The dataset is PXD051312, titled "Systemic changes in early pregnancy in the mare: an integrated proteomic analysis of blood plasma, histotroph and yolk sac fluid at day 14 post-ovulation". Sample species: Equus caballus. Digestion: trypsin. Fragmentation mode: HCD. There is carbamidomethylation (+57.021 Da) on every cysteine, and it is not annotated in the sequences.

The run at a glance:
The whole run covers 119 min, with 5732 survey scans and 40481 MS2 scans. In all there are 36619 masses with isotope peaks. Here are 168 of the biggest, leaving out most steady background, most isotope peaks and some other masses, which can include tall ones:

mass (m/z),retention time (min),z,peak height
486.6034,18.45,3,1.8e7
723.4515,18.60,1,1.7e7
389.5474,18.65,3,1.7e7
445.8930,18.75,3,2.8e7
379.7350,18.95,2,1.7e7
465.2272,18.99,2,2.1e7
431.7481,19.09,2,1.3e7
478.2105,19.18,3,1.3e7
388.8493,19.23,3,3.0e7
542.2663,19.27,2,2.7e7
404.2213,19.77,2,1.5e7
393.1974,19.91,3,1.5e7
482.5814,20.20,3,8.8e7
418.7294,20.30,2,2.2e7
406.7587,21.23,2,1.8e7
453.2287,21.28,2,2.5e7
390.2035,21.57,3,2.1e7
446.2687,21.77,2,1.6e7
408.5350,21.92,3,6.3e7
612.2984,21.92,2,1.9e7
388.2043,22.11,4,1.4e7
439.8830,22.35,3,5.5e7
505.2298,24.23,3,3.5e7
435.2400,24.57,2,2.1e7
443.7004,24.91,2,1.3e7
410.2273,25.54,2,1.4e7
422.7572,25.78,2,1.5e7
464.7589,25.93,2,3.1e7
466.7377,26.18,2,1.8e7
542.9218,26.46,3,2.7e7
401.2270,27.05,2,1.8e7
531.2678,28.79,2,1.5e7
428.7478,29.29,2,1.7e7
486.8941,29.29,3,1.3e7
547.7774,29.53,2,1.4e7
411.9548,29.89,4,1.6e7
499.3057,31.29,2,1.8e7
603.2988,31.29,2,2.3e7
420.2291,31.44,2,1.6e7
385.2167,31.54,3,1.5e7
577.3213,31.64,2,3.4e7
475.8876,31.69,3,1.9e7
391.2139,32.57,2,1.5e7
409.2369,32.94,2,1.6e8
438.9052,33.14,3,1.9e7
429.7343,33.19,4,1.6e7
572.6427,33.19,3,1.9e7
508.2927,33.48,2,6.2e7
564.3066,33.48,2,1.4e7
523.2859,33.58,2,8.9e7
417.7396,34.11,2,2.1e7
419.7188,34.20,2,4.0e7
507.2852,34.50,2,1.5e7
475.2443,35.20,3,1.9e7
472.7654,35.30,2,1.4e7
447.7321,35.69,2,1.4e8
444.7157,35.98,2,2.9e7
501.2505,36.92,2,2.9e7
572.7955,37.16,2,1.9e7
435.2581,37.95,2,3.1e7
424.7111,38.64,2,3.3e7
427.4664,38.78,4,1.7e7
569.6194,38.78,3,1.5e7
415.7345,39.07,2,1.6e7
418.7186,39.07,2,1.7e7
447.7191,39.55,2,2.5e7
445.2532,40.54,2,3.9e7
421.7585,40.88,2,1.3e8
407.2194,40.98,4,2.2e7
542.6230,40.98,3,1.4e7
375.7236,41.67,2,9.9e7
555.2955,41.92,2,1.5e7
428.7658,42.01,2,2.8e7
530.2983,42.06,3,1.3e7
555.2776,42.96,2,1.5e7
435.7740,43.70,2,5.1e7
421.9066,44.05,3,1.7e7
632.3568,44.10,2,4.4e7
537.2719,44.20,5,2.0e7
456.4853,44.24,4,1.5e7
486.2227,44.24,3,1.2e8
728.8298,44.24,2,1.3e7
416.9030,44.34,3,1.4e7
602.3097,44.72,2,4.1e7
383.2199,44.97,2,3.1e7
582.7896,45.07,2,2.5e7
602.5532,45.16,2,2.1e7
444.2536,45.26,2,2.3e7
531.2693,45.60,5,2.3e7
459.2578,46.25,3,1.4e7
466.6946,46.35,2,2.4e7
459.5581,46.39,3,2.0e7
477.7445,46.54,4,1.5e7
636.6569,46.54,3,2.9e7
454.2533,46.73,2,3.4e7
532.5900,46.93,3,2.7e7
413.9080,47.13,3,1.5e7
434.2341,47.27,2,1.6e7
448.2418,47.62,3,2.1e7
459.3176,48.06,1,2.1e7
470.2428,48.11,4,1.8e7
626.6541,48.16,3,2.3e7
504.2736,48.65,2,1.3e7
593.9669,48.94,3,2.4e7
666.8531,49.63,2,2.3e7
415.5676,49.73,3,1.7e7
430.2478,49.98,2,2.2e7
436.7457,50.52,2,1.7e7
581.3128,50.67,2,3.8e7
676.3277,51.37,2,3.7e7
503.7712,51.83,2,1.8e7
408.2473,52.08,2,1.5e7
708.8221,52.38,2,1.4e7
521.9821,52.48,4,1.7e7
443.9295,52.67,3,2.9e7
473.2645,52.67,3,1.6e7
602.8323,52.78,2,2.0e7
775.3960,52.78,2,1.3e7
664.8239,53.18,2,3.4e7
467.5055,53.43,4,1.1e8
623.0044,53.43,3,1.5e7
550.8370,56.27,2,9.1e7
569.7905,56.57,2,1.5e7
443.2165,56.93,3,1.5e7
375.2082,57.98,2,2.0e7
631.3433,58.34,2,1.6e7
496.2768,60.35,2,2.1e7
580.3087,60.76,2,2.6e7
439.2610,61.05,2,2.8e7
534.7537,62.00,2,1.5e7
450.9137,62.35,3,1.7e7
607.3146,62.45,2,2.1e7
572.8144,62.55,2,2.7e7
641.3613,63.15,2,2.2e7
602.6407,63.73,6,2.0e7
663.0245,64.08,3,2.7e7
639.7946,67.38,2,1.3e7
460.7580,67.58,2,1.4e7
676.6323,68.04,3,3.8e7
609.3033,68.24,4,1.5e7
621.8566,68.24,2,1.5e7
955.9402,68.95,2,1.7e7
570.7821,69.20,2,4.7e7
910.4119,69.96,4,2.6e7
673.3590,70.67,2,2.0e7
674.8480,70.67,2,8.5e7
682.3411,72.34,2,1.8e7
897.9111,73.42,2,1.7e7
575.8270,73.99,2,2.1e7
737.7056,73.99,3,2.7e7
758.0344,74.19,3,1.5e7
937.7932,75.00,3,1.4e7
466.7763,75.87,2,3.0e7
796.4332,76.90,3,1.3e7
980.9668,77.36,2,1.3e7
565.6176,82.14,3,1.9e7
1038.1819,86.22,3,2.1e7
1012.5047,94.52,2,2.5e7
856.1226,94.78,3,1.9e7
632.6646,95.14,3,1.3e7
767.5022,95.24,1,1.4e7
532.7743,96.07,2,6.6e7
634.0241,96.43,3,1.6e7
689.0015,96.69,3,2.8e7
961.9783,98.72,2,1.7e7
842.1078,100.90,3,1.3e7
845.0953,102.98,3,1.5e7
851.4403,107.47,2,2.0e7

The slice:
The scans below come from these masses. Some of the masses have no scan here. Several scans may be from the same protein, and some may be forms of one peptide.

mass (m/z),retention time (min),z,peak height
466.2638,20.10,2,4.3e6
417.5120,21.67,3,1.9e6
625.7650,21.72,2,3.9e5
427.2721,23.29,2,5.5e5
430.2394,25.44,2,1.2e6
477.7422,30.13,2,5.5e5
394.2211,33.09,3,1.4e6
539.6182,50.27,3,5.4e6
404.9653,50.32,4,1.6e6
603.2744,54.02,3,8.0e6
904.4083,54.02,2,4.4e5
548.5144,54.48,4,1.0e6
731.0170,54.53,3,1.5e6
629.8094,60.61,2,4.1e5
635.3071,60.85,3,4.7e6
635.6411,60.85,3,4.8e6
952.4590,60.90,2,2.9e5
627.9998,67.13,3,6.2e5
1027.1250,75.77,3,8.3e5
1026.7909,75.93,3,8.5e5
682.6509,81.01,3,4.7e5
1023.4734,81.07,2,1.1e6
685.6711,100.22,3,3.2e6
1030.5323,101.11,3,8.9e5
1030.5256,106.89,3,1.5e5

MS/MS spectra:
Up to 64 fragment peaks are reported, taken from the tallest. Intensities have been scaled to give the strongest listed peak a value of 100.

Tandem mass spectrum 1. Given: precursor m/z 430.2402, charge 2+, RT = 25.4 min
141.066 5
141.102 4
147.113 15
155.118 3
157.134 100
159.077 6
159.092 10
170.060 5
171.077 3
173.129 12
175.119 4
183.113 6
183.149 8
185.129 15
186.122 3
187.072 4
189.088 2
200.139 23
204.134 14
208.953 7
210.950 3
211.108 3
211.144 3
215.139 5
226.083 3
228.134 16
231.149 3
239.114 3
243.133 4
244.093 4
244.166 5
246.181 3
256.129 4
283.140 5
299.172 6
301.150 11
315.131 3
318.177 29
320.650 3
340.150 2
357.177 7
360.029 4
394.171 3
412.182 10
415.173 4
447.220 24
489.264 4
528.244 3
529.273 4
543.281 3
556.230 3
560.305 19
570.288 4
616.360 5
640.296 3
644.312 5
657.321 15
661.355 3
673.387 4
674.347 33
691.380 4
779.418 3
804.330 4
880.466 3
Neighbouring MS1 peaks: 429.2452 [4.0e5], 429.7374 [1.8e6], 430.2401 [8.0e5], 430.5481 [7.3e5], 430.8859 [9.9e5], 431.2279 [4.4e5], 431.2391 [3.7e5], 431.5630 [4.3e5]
Explained peaks: y1 +K at 147.113; y2 +G at 204.134; y3 +N at 318.177; y4 +E at 447.220; y5 +L at 560.305; y6 +I at 673.387; y2-18 at 186.122; y3-17 at 301.150; y5-17 at 543.281; int(LEN) at 357.177; immonium W at 159.092
Proposed peptide: WILENGK (90%)

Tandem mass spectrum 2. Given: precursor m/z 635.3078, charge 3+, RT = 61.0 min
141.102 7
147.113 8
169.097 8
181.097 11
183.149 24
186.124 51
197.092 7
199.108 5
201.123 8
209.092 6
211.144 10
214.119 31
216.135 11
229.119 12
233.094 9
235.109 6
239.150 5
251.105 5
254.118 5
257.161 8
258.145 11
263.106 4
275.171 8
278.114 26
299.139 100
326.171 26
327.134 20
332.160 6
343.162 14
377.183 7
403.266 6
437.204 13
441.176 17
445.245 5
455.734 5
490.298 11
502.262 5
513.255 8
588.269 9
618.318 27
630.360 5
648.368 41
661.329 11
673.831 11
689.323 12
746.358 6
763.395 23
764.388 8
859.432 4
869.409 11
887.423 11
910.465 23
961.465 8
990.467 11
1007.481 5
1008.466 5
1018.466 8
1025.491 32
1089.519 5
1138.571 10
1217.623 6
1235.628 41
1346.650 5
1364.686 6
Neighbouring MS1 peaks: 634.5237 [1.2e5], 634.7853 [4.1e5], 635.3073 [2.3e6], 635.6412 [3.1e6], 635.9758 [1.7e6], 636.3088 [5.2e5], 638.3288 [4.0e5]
Explained peaks: y1 +K at 147.113; y2 +Q at 275.171; y3 +K at 403.266; y4 +S at 490.298; y6 +GT at 648.368; y7 +D at 763.395; y8 +F at 910.465; y8(2+) at 455.734; y9 +D at 1025.491; y10 +L at 1138.571; y11 +P at 1235.628; y11(2+) at 618.318; b2 +YY at 327.134; b3 +N at 441.176; y2-18 at 257.161; y2-17 at 258.145; y6-18 at 630.360; y9-18 at 1007.481; y9-17 at 1008.466; y11-18 at 1217.623; y12-18 at 1346.650; y12-18(2+) at 673.831; a2 at 299.139; int(PL-28) at 183.149; int(NV-28) at 186.124; int(VE-28) at 201.123; int(PL) at 211.144; int(NV) at 214.119; int(SK) at 216.135; int(VE) at 229.119; int(YN) at 278.114; int(VEP) at 326.171; int(NVE) at 343.162; int(YNV) at 377.183; int(PLDFD) at 588.269
Proposed peptide: YYNVEPLDFDGTSKQK (99%)

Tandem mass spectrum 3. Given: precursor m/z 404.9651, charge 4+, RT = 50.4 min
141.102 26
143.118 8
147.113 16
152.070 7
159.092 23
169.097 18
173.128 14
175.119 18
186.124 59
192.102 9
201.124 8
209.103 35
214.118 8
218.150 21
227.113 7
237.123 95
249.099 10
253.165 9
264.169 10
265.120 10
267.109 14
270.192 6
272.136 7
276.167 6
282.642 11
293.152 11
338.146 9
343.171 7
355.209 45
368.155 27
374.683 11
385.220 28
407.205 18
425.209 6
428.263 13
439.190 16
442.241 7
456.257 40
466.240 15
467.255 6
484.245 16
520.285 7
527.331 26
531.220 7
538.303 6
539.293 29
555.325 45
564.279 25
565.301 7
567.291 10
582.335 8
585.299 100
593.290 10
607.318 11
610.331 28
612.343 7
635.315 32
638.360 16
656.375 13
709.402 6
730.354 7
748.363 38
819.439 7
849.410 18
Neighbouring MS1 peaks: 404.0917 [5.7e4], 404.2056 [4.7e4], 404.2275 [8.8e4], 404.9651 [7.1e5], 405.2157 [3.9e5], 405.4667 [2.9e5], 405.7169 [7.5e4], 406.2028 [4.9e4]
Explained peaks: y1 +K at 147.113; y2 +A at 218.150; y3 +H at 355.209; y5 +TE at 585.299; y5(2+) at 293.152; y6 +Y at 748.363; y6(2+) at 374.683; y7 +T at 849.410; y7(2+) at 425.209; b2 +NV at 214.118; y2-17 at 201.124; y4-18 at 466.240; y6-18 at 730.354; a2 at 186.124; int(EHA) at 338.146; int(RDA) at 343.171; int(TEH) at 368.155; int(IRD) at 385.220; int(TEHA) at 439.190; int(RDAV) at 442.241; int(IRDA) at 456.257; int(YTEH) at 531.220
Proposed peptide: NVIRDAVTYTEHAK (99%)

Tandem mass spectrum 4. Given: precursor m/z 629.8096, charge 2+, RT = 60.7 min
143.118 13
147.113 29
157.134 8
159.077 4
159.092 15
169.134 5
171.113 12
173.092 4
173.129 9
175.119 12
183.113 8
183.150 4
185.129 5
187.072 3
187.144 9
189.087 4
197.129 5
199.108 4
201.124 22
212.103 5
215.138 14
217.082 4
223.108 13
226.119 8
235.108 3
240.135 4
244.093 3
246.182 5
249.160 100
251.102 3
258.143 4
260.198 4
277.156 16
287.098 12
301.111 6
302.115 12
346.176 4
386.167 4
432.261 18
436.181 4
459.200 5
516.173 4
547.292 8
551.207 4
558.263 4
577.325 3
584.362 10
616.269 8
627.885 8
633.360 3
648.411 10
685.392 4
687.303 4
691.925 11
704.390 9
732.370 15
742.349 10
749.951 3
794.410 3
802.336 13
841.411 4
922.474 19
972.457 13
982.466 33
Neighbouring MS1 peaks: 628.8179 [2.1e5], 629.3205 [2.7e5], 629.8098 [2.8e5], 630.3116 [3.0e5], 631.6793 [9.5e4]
Explained peaks: y1 +K at 147.113; y2 +V at 246.182; y3 +W at 432.261; y4 +D at 547.292; y6 +GQ at 732.370; y8 +SY at 982.466; b2 +YI at 277.156; b3-18 at 346.176; a2 at 249.160; int(SYGQ) at 436.181; immonium W at 159.092
Proposed peptide: YISYGQDWVK (99%)

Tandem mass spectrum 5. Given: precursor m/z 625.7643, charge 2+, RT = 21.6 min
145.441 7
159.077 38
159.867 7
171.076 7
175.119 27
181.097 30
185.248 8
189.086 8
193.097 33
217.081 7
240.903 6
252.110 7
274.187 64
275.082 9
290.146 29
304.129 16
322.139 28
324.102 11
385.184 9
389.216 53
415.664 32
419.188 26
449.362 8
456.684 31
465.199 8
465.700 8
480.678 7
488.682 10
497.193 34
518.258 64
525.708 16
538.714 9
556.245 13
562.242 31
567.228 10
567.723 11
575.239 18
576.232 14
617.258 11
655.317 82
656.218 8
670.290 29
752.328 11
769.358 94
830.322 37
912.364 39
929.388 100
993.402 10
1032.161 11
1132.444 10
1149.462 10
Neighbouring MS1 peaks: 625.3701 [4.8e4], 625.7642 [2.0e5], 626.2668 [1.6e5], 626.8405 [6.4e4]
Explained peaks: y2 +RV at 274.187; y3 +D at 389.216; y4 +E at 518.258; y5 +H at 655.317; y6 +N at 769.358; y6(2+) at 385.184; y7 +C at 929.388; y7(2+) at 465.199; y9 +GY at 1149.462; y9(2+) at 575.239; b2 +TG at 159.077; b3 +Y at 322.139; b9(2+) at 567.228; y6-17 at 752.328; y7-17 at 912.364; y7-17(2+) at 456.684; y9-17 at 1132.444; b3-18 at 304.129; parent-17(2+) at 617.258; int(NH) at 252.110; int(CN) at 275.082; int(YC) at 324.102; y7(2+) M+1 at 465.700
Proposed peptide: TGYCNHEDRV (99%)

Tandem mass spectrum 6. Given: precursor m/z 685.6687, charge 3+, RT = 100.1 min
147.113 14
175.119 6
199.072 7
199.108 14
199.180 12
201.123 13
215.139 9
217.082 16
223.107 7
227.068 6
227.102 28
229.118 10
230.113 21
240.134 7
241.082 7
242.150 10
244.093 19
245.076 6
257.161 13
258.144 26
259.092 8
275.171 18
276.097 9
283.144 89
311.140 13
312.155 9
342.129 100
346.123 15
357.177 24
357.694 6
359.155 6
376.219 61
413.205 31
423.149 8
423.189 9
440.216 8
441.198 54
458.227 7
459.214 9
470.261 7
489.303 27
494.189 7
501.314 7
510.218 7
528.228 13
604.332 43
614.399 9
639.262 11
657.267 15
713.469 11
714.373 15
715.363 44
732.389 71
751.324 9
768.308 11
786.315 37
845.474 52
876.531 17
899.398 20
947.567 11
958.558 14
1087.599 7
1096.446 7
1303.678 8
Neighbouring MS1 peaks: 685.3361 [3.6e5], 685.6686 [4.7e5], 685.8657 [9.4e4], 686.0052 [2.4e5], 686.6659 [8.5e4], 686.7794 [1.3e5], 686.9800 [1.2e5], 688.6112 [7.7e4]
Explained peaks: none made
Proposed peptide: no peptide assigned

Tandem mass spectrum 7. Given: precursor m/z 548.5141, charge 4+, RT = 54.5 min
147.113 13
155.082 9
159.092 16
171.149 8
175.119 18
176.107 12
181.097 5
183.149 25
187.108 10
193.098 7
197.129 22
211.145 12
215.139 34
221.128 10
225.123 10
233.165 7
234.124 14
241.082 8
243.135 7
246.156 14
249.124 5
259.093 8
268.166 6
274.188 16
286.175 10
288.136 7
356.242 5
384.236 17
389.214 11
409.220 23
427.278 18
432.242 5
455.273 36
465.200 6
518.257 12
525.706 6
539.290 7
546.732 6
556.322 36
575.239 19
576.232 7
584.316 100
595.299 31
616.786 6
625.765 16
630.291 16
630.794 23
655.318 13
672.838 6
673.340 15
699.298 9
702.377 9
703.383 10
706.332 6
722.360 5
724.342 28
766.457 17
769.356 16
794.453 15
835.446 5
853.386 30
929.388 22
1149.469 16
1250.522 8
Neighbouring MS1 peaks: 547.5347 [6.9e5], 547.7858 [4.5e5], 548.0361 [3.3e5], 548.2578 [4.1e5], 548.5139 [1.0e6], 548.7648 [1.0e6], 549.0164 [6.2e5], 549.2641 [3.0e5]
Compared with scan 5, the neutral mass is about 940.51 Da heavier. Recurring here: that scan's y3, y4, y5, y6, y7, y7(2+), y9 and y9(2+).
Explained peaks: y2 +RV at 274.188; y3 +D at 389.214; y4 +E at 518.257; y5 +H at 655.318; y6 +N at 769.356; y7 +C at 929.388; y7(2+) at 465.200; y8(2+) +Y at 546.732; y9 +G at 1149.469; y9(2+) at 575.239; y10 +T at 1250.522; y10(2+) at 625.765; y11(2+) +F at 699.298; b4 at 384.236; b5 +A at 455.273; b6 +E at 584.316; b8 +PL at 794.453; a4 at 356.242; a5 at 427.278; a6 at 556.322; a8 at 766.457
Proposed peptide: RGVAAEPLFTGYCNHEDRV (99%)
Probably mixed in: ELEEWYAR/2 at m/z 548.26, with y1 at 175.119; b2 at 243.135; y2 at 246.156; y3 at 409.220; y4 at 595.299; y5 at 724.342; y6 at 853.386

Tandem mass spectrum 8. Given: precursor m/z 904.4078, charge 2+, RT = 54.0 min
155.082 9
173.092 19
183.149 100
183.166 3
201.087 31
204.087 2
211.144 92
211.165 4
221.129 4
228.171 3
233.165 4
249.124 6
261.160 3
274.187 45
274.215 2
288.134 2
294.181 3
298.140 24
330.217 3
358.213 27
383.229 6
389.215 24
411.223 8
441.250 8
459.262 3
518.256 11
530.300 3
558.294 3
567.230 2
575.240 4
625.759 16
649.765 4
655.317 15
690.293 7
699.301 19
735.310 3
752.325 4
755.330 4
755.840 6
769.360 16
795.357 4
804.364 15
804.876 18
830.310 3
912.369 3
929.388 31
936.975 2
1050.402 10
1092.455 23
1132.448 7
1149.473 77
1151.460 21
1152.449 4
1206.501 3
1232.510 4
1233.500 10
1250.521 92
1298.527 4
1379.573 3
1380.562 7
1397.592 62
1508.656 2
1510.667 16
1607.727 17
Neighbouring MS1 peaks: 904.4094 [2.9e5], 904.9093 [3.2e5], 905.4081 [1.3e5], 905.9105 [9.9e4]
Compared with scan 7, the neutral mass is about 383.23 Da lighter. The peaks in common include scan 7's y5, y6, y7, y9, y9(2+), y10, y10(2+) and y11(2+). Shifted by that mass: that scan's b6 to 201.087 (b2 here), b8 to 411.223 (b4 here).
Explained peaks: y2 +RV at 274.187; y3 +D at 389.215; y4 +E at 518.256; y5 +H at 655.317; y6 +N at 769.360; y7 +C at 929.388; y8 +Y at 1092.455; y9 +G at 1149.473; y9(2+) at 575.240; y10 +T at 1250.521; y10(2+) at 625.759; y11 +F at 1397.592; y11(2+) at 699.301; y12 +L at 1510.667; y12(2+) at 755.840; y13 +P at 1607.727; y13(2+) at 804.364; b2 +AE at 201.087; b3 +P at 298.140; b4 +L at 411.223; b5 +F at 558.294; y6-17 at 752.325; y7-17 at 912.369; y9-17 at 1132.448; y10-18 at 1232.510; y10-17 at 1233.500; y11-18 at 1379.573; y11-17 at 1380.562; y11-18(2+) at 690.293; y13-18(2+) at 795.357; a2 at 173.092; a4 at 383.229; a5 at 530.300; int(PL-28) at 183.149; int(PL) at 211.144; int(FT-28) at 221.129; int(LF-28) at 233.165; int(FT) at 249.124; int(LF) at 261.160; int(PLF) at 358.213; int(PLFT) at 459.262
Proposed peptide: AEPLFTGYCNHEDRV (99%)

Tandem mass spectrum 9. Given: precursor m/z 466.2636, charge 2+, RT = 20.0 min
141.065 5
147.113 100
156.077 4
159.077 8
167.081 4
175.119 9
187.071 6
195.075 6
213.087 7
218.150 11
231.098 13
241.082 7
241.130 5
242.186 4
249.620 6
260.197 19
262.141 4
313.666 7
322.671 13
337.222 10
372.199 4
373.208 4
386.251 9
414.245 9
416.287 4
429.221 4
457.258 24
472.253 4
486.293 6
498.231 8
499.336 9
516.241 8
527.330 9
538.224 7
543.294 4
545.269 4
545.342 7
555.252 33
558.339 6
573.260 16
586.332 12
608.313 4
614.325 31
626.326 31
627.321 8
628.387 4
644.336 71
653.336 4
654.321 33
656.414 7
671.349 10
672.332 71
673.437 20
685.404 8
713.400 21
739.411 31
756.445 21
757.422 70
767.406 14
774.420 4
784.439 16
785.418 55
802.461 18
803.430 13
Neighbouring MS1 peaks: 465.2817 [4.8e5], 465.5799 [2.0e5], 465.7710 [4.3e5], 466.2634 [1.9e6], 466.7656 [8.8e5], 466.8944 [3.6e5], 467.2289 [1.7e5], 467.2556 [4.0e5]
Explained peaks: y1 +K at 147.113; y2 +L at 260.197; y4 +GV at 416.287; y6 +TR at 673.437; y6(2+) at 337.222; b4 at 516.241; b5 +G at 573.260; b6 +V at 672.332; b7 +L at 785.418; y2-18 at 242.186; y6-17 at 656.414; b2-18 at 241.082; b4-18 at 498.231; b4-18(2+) at 249.620; b5-18 at 555.252; b6-18 at 654.321; b7-18 at 767.406; a2 at 231.098; a5 at 545.269; a6 at 644.336; a7 at 757.422; parent-18(2+) at 457.258; int(TRGV) at 414.245
Proposed peptide: EETRGVLK (98%)

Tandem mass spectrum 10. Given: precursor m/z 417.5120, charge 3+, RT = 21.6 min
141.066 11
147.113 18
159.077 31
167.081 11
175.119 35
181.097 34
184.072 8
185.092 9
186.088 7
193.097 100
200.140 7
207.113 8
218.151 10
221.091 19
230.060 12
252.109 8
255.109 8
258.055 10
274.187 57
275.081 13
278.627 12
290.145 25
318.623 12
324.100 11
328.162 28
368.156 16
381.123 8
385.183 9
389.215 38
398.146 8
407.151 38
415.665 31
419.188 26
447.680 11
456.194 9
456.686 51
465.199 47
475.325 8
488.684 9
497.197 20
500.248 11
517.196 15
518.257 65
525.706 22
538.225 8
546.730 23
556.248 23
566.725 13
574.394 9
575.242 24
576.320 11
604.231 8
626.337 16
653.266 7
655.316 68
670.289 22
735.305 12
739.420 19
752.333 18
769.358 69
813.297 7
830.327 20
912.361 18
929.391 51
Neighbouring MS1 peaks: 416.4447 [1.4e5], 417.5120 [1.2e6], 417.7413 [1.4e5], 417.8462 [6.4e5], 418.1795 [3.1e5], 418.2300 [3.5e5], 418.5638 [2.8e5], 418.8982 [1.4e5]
The same neutral mass as scan 5, in a different charge state and at about the same time. Shared peaks include that scan's y3, y4, y5, y6, y6(2+), y7, y7(2+) and y9(2+).
Explained peaks: y2 +RV at 274.187; y3 +D at 389.215; y4 +E at 518.257; y5 +H at 655.316; y5(2+) at 328.162; y6 +N at 769.358; y6(2+) at 385.183; y7 +C at 929.391; y7(2+) at 465.199; y8(2+) +Y at 546.730; y9(2+) +G at 575.242; b2 +TG at 159.077; y4-18 at 500.248; y6-17 at 752.333; y7-17 at 912.361; y7-18(2+) at 456.194; y7-17(2+) at 456.686; y9-17(2+) at 566.725; b2-18 at 141.066; int(GY-28) at 193.097; int(GY) at 221.091; int(NH) at 252.109; int(CN) at 275.081; int(YC) at 324.100; int(GYC) at 381.123
Proposed peptide: TGYCNHEDRV (99%)

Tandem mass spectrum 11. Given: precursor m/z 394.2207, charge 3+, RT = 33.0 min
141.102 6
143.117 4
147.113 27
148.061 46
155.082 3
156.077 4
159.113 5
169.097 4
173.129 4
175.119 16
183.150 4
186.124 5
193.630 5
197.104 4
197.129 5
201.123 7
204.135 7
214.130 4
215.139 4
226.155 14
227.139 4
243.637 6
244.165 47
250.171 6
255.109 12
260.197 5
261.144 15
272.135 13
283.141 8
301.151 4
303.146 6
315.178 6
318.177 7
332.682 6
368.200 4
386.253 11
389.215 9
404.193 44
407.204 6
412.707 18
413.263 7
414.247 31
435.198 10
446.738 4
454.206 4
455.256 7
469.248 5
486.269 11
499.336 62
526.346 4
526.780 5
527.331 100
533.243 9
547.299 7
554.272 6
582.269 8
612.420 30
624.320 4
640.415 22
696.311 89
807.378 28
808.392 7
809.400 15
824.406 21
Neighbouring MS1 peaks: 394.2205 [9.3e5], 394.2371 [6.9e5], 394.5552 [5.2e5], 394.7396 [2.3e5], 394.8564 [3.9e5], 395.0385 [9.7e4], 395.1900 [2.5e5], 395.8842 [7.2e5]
Explained peaks: y1 +K at 147.113; y2 +P at 244.165; y8(2+) at 526.780; b6 at 824.406; b6(2+) at 412.707; b7(2+) +I at 469.248; y2-18 at 226.155; y2-17 at 227.139; b6-17 at 807.378; b6-17(2+) at 404.193; int(RNFD) at 533.243
Proposed peptide: KYRNFDIPK (98%)

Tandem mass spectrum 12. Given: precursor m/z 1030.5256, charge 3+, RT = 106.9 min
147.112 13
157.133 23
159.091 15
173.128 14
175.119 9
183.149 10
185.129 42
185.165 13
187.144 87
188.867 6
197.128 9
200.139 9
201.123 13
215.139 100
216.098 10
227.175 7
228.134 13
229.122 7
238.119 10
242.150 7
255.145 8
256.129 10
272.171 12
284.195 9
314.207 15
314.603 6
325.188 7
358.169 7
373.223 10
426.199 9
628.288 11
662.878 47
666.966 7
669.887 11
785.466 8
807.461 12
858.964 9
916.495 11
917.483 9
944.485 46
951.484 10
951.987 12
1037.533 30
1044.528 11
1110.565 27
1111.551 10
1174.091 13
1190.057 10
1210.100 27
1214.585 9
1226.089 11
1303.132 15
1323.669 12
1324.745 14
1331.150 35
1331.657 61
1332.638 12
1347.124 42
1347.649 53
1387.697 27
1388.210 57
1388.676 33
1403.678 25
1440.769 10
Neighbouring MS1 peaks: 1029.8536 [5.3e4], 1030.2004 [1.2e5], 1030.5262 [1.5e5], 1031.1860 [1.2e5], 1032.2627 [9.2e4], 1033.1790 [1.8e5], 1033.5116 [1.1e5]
Explained peaks: y1 +R at 175.119; y2 +P at 272.171; y11 at 1324.745; y11(2+) at 662.878; y16(2+) at 944.485; y17(2+) +W at 1037.533; y19(2+) +CL at 1174.091; y23(2+) at 1331.150; y24(2+) +I at 1387.697; b2 +TL at 215.139; b3 +V at 314.207; y2-17 at 255.145; y6-17 at 807.461; b2-18 at 197.128; a2 at 187.144; int(IGG) at 228.134; immonium W at 159.091; y23(2+) M+1 at 1331.657; y24(2+) M+1 at 1388.210
Proposed peptide: TLVIGGEACLWGEYVDATNLTPRLWPR with an M+2 precursor (90%)

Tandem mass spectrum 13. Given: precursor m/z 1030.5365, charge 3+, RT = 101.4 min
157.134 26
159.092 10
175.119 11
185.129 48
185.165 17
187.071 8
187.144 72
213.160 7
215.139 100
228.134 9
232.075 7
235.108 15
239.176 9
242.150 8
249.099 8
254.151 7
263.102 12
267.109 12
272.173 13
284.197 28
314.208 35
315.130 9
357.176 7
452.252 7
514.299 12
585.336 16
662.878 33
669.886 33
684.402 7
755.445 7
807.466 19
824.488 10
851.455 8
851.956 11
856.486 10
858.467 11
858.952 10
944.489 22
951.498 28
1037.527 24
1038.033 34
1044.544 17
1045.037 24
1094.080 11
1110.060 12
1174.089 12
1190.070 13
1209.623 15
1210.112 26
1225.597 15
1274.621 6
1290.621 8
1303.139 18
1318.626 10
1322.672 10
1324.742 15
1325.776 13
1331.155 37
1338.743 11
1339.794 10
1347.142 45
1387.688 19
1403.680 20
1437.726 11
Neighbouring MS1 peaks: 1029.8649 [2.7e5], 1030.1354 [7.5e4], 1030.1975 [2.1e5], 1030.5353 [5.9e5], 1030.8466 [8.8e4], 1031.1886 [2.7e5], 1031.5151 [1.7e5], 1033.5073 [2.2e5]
Explained peaks: y1 +R at 175.119; y2 +P at 272.173; y6 at 824.488; y11 at 1324.742; y11(2+) at 662.878; y14(2+) +YVD at 851.455; y16(2+) +GE at 944.489; y17(2+) +W at 1037.527; y18(2+) +L at 1094.080; y19(2+) +C at 1174.089; y23(2+) at 1331.155; y24(2+) +I at 1387.688; b2 +TL at 215.139; b3 +V at 314.208; y6-17 at 807.466; a2 at 187.144; int(LV-28) at 185.165; int(GE) at 187.071; int(LV) at 213.160; int(NL) at 228.134; int(AC) at 232.075; int(GGEA) at 315.130; int(IGGE) at 357.176; immonium W at 159.092; y14(2+) M+1 at 851.956; y17(2+) M+1 at 1038.033
Proposed peptide: TLVIGGEACLWGEYVDATNLTPRLWPR with an M+2 precursor (90%)

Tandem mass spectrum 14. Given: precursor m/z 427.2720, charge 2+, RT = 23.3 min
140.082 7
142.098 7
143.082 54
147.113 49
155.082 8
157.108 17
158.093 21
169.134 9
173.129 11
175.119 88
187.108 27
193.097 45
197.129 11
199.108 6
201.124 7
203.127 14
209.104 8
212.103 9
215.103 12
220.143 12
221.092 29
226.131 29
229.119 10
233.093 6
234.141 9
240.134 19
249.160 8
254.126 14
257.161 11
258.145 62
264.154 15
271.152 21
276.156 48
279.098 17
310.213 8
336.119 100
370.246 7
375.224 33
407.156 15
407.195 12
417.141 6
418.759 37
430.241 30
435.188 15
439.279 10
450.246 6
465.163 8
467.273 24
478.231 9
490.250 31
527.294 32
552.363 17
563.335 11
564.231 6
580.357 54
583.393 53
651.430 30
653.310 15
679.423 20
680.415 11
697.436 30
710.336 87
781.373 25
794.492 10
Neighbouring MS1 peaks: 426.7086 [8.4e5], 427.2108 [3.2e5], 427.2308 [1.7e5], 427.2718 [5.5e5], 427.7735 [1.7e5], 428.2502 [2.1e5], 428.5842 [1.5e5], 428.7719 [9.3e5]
Explained peaks: none made
Proposed peptide: none found

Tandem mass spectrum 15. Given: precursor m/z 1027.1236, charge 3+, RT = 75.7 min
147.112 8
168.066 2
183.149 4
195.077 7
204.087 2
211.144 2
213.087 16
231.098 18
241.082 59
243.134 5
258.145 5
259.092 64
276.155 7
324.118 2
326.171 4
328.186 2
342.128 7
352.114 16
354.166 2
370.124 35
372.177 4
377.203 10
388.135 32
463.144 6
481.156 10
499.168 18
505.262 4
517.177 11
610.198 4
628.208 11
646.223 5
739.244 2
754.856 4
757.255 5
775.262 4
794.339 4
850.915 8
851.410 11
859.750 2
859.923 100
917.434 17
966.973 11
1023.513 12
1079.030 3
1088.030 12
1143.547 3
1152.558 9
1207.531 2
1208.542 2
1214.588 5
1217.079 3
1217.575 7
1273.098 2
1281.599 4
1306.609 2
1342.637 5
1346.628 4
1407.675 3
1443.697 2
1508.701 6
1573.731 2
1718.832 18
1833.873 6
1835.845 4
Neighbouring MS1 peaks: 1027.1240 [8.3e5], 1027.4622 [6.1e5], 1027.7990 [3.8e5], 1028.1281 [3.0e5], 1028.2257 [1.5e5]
Explained peaks: y1 +K at 147.112; y2 +E at 276.155; y3 +T at 377.203; y4 +Q at 505.262; y6 +CE at 794.339; y9 +REQ at 1207.531; y10 +V at 1306.609; y12 +TT at 1508.701; y12(2+) at 754.856; y14 +PL at 1718.832; y14(2+) at 859.923; y15 +D at 1833.873; y15(2+) at 917.434; y16(2+) +V at 966.973; y17(2+) +L at 1023.513; y18(2+) +E at 1088.030; y19(2+) +E at 1152.558; y20(2+) +E at 1217.079; y21(2+) +E at 1281.599; b2 +EE at 259.092; b3 +E at 388.135; b4 +E at 517.177; b5 +E at 646.223; b6 +E at 775.262; y2-18 at 258.145; y14-18(2+) at 850.915; y14-17(2+) at 851.410; y18-18(2+) at 1079.030; y19-18(2+) at 1143.547; y21-17(2+) at 1273.098; b2-18 at 241.082; b3-18 at 370.124; b4-18 at 499.168; b5-18 at 628.208; b6-18 at 757.255; a2 at 231.098; int(PL-28) at 183.149; int(PL) at 211.144; int(DP) at 213.087; int(EL) at 243.134; int(DPL) at 326.171; int(LVD) at 328.186; int(EEL-18) at 354.166; int(EEL) at 372.177; y9 M+1 at 1208.542; y20(2+) M+1 at 1217.575
Proposed peptide: EEEEEEEELVDPLTTVREQCEQTEK with an M+1 precursor (99%)

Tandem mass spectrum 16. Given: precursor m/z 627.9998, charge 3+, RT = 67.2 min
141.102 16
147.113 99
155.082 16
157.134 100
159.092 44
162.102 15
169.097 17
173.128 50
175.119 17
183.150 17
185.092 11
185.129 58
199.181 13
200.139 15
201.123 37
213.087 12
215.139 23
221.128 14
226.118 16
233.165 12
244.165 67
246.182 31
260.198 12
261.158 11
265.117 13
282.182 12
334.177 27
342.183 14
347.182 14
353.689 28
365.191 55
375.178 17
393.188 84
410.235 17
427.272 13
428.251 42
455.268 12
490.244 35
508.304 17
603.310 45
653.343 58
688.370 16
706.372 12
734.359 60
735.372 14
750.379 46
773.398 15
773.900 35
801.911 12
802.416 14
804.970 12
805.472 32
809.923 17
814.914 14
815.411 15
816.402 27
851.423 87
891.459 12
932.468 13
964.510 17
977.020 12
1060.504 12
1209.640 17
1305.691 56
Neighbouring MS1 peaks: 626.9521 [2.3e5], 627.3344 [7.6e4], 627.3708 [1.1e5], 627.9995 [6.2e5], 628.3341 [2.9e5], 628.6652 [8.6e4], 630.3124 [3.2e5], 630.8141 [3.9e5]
Explained peaks: y1 +K at 147.113; y2 +V at 246.182; y5 +NNE at 603.310; y6 +F at 750.379; y7 +T at 851.423; y8 +I at 964.510; y11 +PPF at 1305.691; y11(2+) at 653.343; b2 +LA at 185.129; b3 +P at 282.182; b13-18(2+) at 688.370; a2 at 157.134; int(APG) at 226.118; int(PPF) at 342.183; int(PGTH) at 393.188; int(PPFI) at 455.268; int(PGTHP) at 490.244
Proposed peptide: LAPGTHPPFITFNNEVK (99%)

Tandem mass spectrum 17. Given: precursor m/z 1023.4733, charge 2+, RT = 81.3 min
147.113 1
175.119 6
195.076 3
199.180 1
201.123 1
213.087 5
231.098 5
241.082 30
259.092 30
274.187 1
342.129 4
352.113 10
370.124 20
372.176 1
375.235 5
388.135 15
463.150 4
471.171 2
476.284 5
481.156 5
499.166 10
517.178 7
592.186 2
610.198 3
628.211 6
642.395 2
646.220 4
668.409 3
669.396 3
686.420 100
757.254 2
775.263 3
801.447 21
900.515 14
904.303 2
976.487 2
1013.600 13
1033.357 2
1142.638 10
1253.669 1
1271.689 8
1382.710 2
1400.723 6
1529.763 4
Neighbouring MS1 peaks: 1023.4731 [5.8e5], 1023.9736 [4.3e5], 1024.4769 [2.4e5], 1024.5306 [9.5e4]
Explained peaks: y1 +R at 175.119; y2 +V at 274.187; y3 +T at 375.235; y4 +T at 476.284; y6 +PL at 686.420; y7 +D at 801.447; y8 +V at 900.515; y9 +L at 1013.600; y10 +E at 1142.638; y11 +E at 1271.689; y12 +E at 1400.723; y13 +E at 1529.763; b2 +EE at 259.092; b3 +E at 388.135; b4 +E at 517.178; b5 +E at 646.220; b6 +E at 775.263; b7 +E at 904.303; b8 +E at 1033.357; y6-18 at 668.409; y6-17 at 669.396; y11-18 at 1253.669; y12-18 at 1382.710; b2-18 at 241.082; b3-18 at 370.124; b4-18 at 499.166; b5-18 at 628.211; b6-18 at 757.254; a2 at 231.098; int(TV) at 201.123; int(DP) at 213.087; int(EEL) at 372.176
Proposed peptide: EEEEEEEELVDPLTTVR (99%)

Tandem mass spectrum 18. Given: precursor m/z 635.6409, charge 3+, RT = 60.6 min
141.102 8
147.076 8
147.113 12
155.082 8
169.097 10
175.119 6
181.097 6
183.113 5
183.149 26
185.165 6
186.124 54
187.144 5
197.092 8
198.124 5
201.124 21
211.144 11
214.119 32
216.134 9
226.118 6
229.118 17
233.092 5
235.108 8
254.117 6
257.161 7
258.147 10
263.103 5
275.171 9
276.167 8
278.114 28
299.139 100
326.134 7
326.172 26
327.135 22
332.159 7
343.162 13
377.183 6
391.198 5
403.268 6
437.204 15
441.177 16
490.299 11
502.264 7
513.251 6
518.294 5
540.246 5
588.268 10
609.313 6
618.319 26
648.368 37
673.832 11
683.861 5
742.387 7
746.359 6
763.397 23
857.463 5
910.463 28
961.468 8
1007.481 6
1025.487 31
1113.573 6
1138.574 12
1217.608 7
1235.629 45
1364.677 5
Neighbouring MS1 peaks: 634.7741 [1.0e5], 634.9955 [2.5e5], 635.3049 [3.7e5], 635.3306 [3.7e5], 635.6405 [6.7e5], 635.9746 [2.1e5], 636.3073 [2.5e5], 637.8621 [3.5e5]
Explained peaks: y1 +K at 147.113; y2 +Q at 275.171; y3 +K at 403.268; y4 +S at 490.299; y6 +GT at 648.368; y7 +D at 763.397; y8 +F at 910.463; y9 +D at 1025.487; y9(2+) at 513.251; y10 +L at 1138.574; y11 +P at 1235.629; y11(2+) at 618.319; y12 +E at 1364.677; b2 +YY at 327.135; b3 +N at 441.177; b4 +V at 540.246; y2-18 at 257.161; y2-17 at 258.147; y9-18 at 1007.481; y11-18 at 1217.608; y11-18(2+) at 609.313; y12-18(2+) at 673.832; a2 at 299.139; int(PL-28) at 183.149; int(NV-28) at 186.124; int(SK-18) at 198.124; int(VE-28) at 201.124; int(PL) at 211.144; int(NV) at 214.119; int(SK) at 216.134; int(VE) at 229.118; int(DF-28) at 235.108; int(DF) at 263.103; int(YN) at 278.114; int(VEP) at 326.172; int(NVE) at 343.162; int(YNV) at 377.183; int(PLDFD) at 588.268
Proposed peptide: YYNVEPLDFDGTSKQK with an M+1 precursor (99%)

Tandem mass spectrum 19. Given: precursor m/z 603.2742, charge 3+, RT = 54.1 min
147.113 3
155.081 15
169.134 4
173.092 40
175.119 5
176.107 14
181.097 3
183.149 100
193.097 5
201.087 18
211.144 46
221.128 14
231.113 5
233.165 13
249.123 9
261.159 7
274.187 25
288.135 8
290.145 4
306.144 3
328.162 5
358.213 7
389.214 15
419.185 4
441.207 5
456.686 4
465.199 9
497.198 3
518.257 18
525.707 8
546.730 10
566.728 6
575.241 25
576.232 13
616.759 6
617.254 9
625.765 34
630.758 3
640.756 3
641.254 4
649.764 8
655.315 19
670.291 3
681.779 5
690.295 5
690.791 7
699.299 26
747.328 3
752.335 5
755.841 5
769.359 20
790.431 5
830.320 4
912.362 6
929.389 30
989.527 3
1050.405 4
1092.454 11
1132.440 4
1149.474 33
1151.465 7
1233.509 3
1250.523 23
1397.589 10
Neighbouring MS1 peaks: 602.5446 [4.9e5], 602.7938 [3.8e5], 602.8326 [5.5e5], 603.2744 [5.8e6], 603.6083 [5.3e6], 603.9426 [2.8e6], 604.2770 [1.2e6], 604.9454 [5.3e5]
Same neutral mass as scan 8, at another charge and at about the same time. Shared peaks include scan 8's y8, y9, y9(2+), y10, y10(2+), y11, y11(2+) and y12(2+).
Explained peaks: y2 +RV at 274.187; y3 +D at 389.214; y4 +E at 518.257; y5 +H at 655.315; y5(2+) at 328.162; y6 +N at 769.359; y7 +C at 929.389; y7(2+) at 465.199; y8 +Y at 1092.454; y8(2+) at 546.730; y9 +G at 1149.474; y9(2+) at 575.241; y10 +T at 1250.523; y10(2+) at 625.765; y11 +F at 1397.589; y11(2+) at 699.299; y12(2+) +L at 755.841; b2 +AE at 201.087; y6-17 at 752.335; y7-17 at 912.362; y7-17(2+) at 456.686; y9-17 at 1132.440; y9-17(2+) at 566.728; y10-18(2+) at 616.759; y10-17(2+) at 617.254; y11-18(2+) at 690.295; y11-17(2+) at 690.791; y12-17(2+) at 747.328; a2 at 173.092; int(PL-28) at 183.149; int(PL) at 211.144; int(FT-28) at 221.128; int(FT-18) at 231.113; int(LF-28) at 233.165; int(FT) at 249.123; int(LF) at 261.159; int(FTG-18) at 288.135; int(FTG) at 306.144; int(PLF) at 358.213
Proposed peptide: AEPLFTGYCNHEDRV (99%)

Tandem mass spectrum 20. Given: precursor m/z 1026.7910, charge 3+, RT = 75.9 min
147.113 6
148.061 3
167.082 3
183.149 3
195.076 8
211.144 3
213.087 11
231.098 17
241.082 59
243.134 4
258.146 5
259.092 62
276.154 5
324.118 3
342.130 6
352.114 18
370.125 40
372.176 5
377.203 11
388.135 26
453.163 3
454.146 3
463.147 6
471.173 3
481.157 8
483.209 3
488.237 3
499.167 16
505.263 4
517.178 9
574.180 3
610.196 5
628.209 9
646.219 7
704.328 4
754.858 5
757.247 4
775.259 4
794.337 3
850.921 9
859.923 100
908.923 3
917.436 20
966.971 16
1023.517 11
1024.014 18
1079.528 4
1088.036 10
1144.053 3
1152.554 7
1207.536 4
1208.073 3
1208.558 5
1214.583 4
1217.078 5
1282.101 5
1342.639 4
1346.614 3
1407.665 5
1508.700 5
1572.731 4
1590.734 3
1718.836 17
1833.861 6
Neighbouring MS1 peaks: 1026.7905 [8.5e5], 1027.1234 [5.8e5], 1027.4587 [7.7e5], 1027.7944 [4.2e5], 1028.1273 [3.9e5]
Against scan 17, this peptide measures about 1032.42 Da heavier. Shared peaks include that scan's b2, b3, b4, b5 and b6. Moved by the same mass: scan 17's y1 to 1207.536 (y9 here), y3 to 1407.665 (y11 here), y4 to 1508.700 (y12 here), y6 to 1718.836 (y14 here), y7 to 1833.861 (y15 here).
Explained peaks: y1 +K at 147.113; y2 +E at 276.154; y3 +T at 377.203; y4 +Q at 505.263; y6 +CE at 794.337; y9 +REQ at 1207.536; y11 +TV at 1407.665; y11(2+) at 704.328; y12 +T at 1508.700; y12(2+) at 754.858; y14 +PL at 1718.836; y14(2+) at 859.923; y15 +D at 1833.861; y15(2+) at 917.436; y16(2+) +V at 966.971; y17(2+) +L at 1023.517; y18(2+) +E at 1088.036; y19(2+) +E at 1152.554; y20(2+) +E at 1217.078; b2 +EE at 259.092; b3 +E at 388.135; b4 +E at 517.178; b5 +E at 646.219; b6 +E at 775.259; y2-18 at 258.146; y4-17 at 488.237; y14-18(2+) at 850.921; y15-17(2+) at 908.923; y18-17(2+) at 1079.528; y20-18(2+) at 1208.073; y20-17(2+) at 1208.558; b2-18 at 241.082; b3-18 at 370.125; b4-18 at 499.167; b5-18 at 628.209; b6-18 at 757.247; a2 at 231.098; int(PL-28) at 183.149; int(PL) at 211.144; int(DP) at 213.087; int(EL) at 243.134; int(EEL) at 372.176; y17(2+) M+1 at 1024.014
Proposed peptide: EEEEEEEELVDPLTTVREQCEQTEK (99%)

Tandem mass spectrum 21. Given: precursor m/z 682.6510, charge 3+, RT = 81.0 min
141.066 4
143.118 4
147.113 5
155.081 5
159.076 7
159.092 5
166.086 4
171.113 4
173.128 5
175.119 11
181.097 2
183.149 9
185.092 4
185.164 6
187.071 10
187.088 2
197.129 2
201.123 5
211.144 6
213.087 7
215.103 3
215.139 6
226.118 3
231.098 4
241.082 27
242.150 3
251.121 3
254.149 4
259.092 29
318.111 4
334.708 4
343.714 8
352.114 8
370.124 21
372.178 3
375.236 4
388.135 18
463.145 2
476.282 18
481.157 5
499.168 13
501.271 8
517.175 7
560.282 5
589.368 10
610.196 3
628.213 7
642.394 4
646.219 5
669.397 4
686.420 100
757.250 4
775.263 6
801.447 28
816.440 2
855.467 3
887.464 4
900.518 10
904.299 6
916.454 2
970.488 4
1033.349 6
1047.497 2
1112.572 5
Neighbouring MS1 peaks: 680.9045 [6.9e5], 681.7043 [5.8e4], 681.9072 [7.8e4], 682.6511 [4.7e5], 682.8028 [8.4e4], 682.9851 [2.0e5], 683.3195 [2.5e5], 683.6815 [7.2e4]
The same neutral mass as scan 17, in a different charge state and at about the same time. Recurring here: scan 17's b7, b8, y1, y3, y4, y6, y7 and y8.
Explained peaks: y1 +R at 175.119; y3 +TV at 375.236; y4 +T at 476.282; y5 +L at 589.368; y6 +P at 686.420; y6(2+) at 343.714; y7 +D at 801.447; y8 +V at 900.518; b2 +EE at 259.092; b3 +E at 388.135; b4 +E at 517.175; b5 +E at 646.219; b6 +E at 775.263; b7 +E at 904.299; b8 +E at 1033.349; y6-17 at 669.397; y6-18(2+) at 334.708; b2-18 at 241.082; b3-18 at 370.124; b4-18 at 499.168; b5-18 at 628.213; b6-18 at 757.250; a2 at 231.098; int(TV-28) at 173.128; int(PL-28) at 183.149; int(DP-28) at 185.092; int(LT-18) at 197.129; int(TV) at 201.123; int(PL) at 211.144; int(DP) at 213.087; int(VD) at 215.103; int(LT) at 215.139; int(EEL) at 372.178
Proposed peptide: EEEEEEEELVDPLTTVR (99%)

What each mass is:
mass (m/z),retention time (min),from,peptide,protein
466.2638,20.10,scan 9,EETRGVLK,Histone H4 (A0A9L0RSJ9)
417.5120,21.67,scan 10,TGYCNHEDRV,HEXB
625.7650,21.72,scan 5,TGYCNHEDRV,HEXB
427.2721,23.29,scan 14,not assigned,-
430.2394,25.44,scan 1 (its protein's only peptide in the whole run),WILENGK,LEMD3 (rests on one peptide)
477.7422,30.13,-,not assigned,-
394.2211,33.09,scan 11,KYRNFDIPK,CLIC4
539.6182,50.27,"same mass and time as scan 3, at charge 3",NVIRDAVTYTEHAK,Histone H4 (A0A9L0RSJ9)
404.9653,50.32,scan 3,NVIRDAVTYTEHAK,Histone H4 (A0A9L0RSJ9)
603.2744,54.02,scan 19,AEPLFTGYCNHEDRV,HEXB
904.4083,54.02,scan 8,AEPLFTGYCNHEDRV,HEXB
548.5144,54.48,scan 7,RGVAAEPLFTGYCNHEDRV,HEXB
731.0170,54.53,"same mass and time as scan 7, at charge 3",RGVAAEPLFTGYCNHEDRV,HEXB
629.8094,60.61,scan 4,YISYGQDWVK,HEXB
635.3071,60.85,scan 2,YYNVEPLDFDGTSKQK,HEXB
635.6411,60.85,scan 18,YYNVEPLDFDGTSKQK with an M+1 precursor,HEXB
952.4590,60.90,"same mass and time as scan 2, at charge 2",YYNVEPLDFDGTSKQK,HEXB
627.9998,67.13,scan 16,LAPGTHPPFITFNNEVK,CLIC4
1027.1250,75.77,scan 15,EEEEEEEELVDPLTTVREQCEQTEK with an M+1 precursor,UQCRH
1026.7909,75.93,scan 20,EEEEEEEELVDPLTTVREQCEQTEK,UQCRH
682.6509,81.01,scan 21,EEEEEEEELVDPLTTVR,UQCRH
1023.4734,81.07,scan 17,EEEEEEEELVDPLTTVR,UQCRH
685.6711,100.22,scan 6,not assigned,-
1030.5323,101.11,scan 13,TLVIGGEACLWGEYVDATNLTPRLWPR with an M+2 precursor,HEXB
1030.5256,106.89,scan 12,TLVIGGEACLWGEYVDATNLTPRLWPR with an M+2 precursor,HEXB

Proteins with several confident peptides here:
- Scans 2, 4, 5, 7, 8, 10, 12, 13, 18 and 19: 6 peptides of Beta-hexosaminidase (HEXB, F6VE62). These scans cover residues 434-486 and 520-538 of its 538 residues.
- Scans 3 and 9: 2 peptides of Histone H4 (A0A9L0RSJ9). These scans cover residues 137-144 and 149-162 of its 187 residues.
- Scans 11 and 16: 2 peptides of Chloride intracellular channel protein (CLIC4, A0A3Q2H514). These scans cover residues 69-85 and 204-212 of its 278 residues.
- Scans 15, 17, 20 and 21: 2 peptides of Ubiquinol-cytochrome c reductase hinge protein (UQCRH, A0A9L0T1L1). These scans cover residues 18-42 of its 152 residues.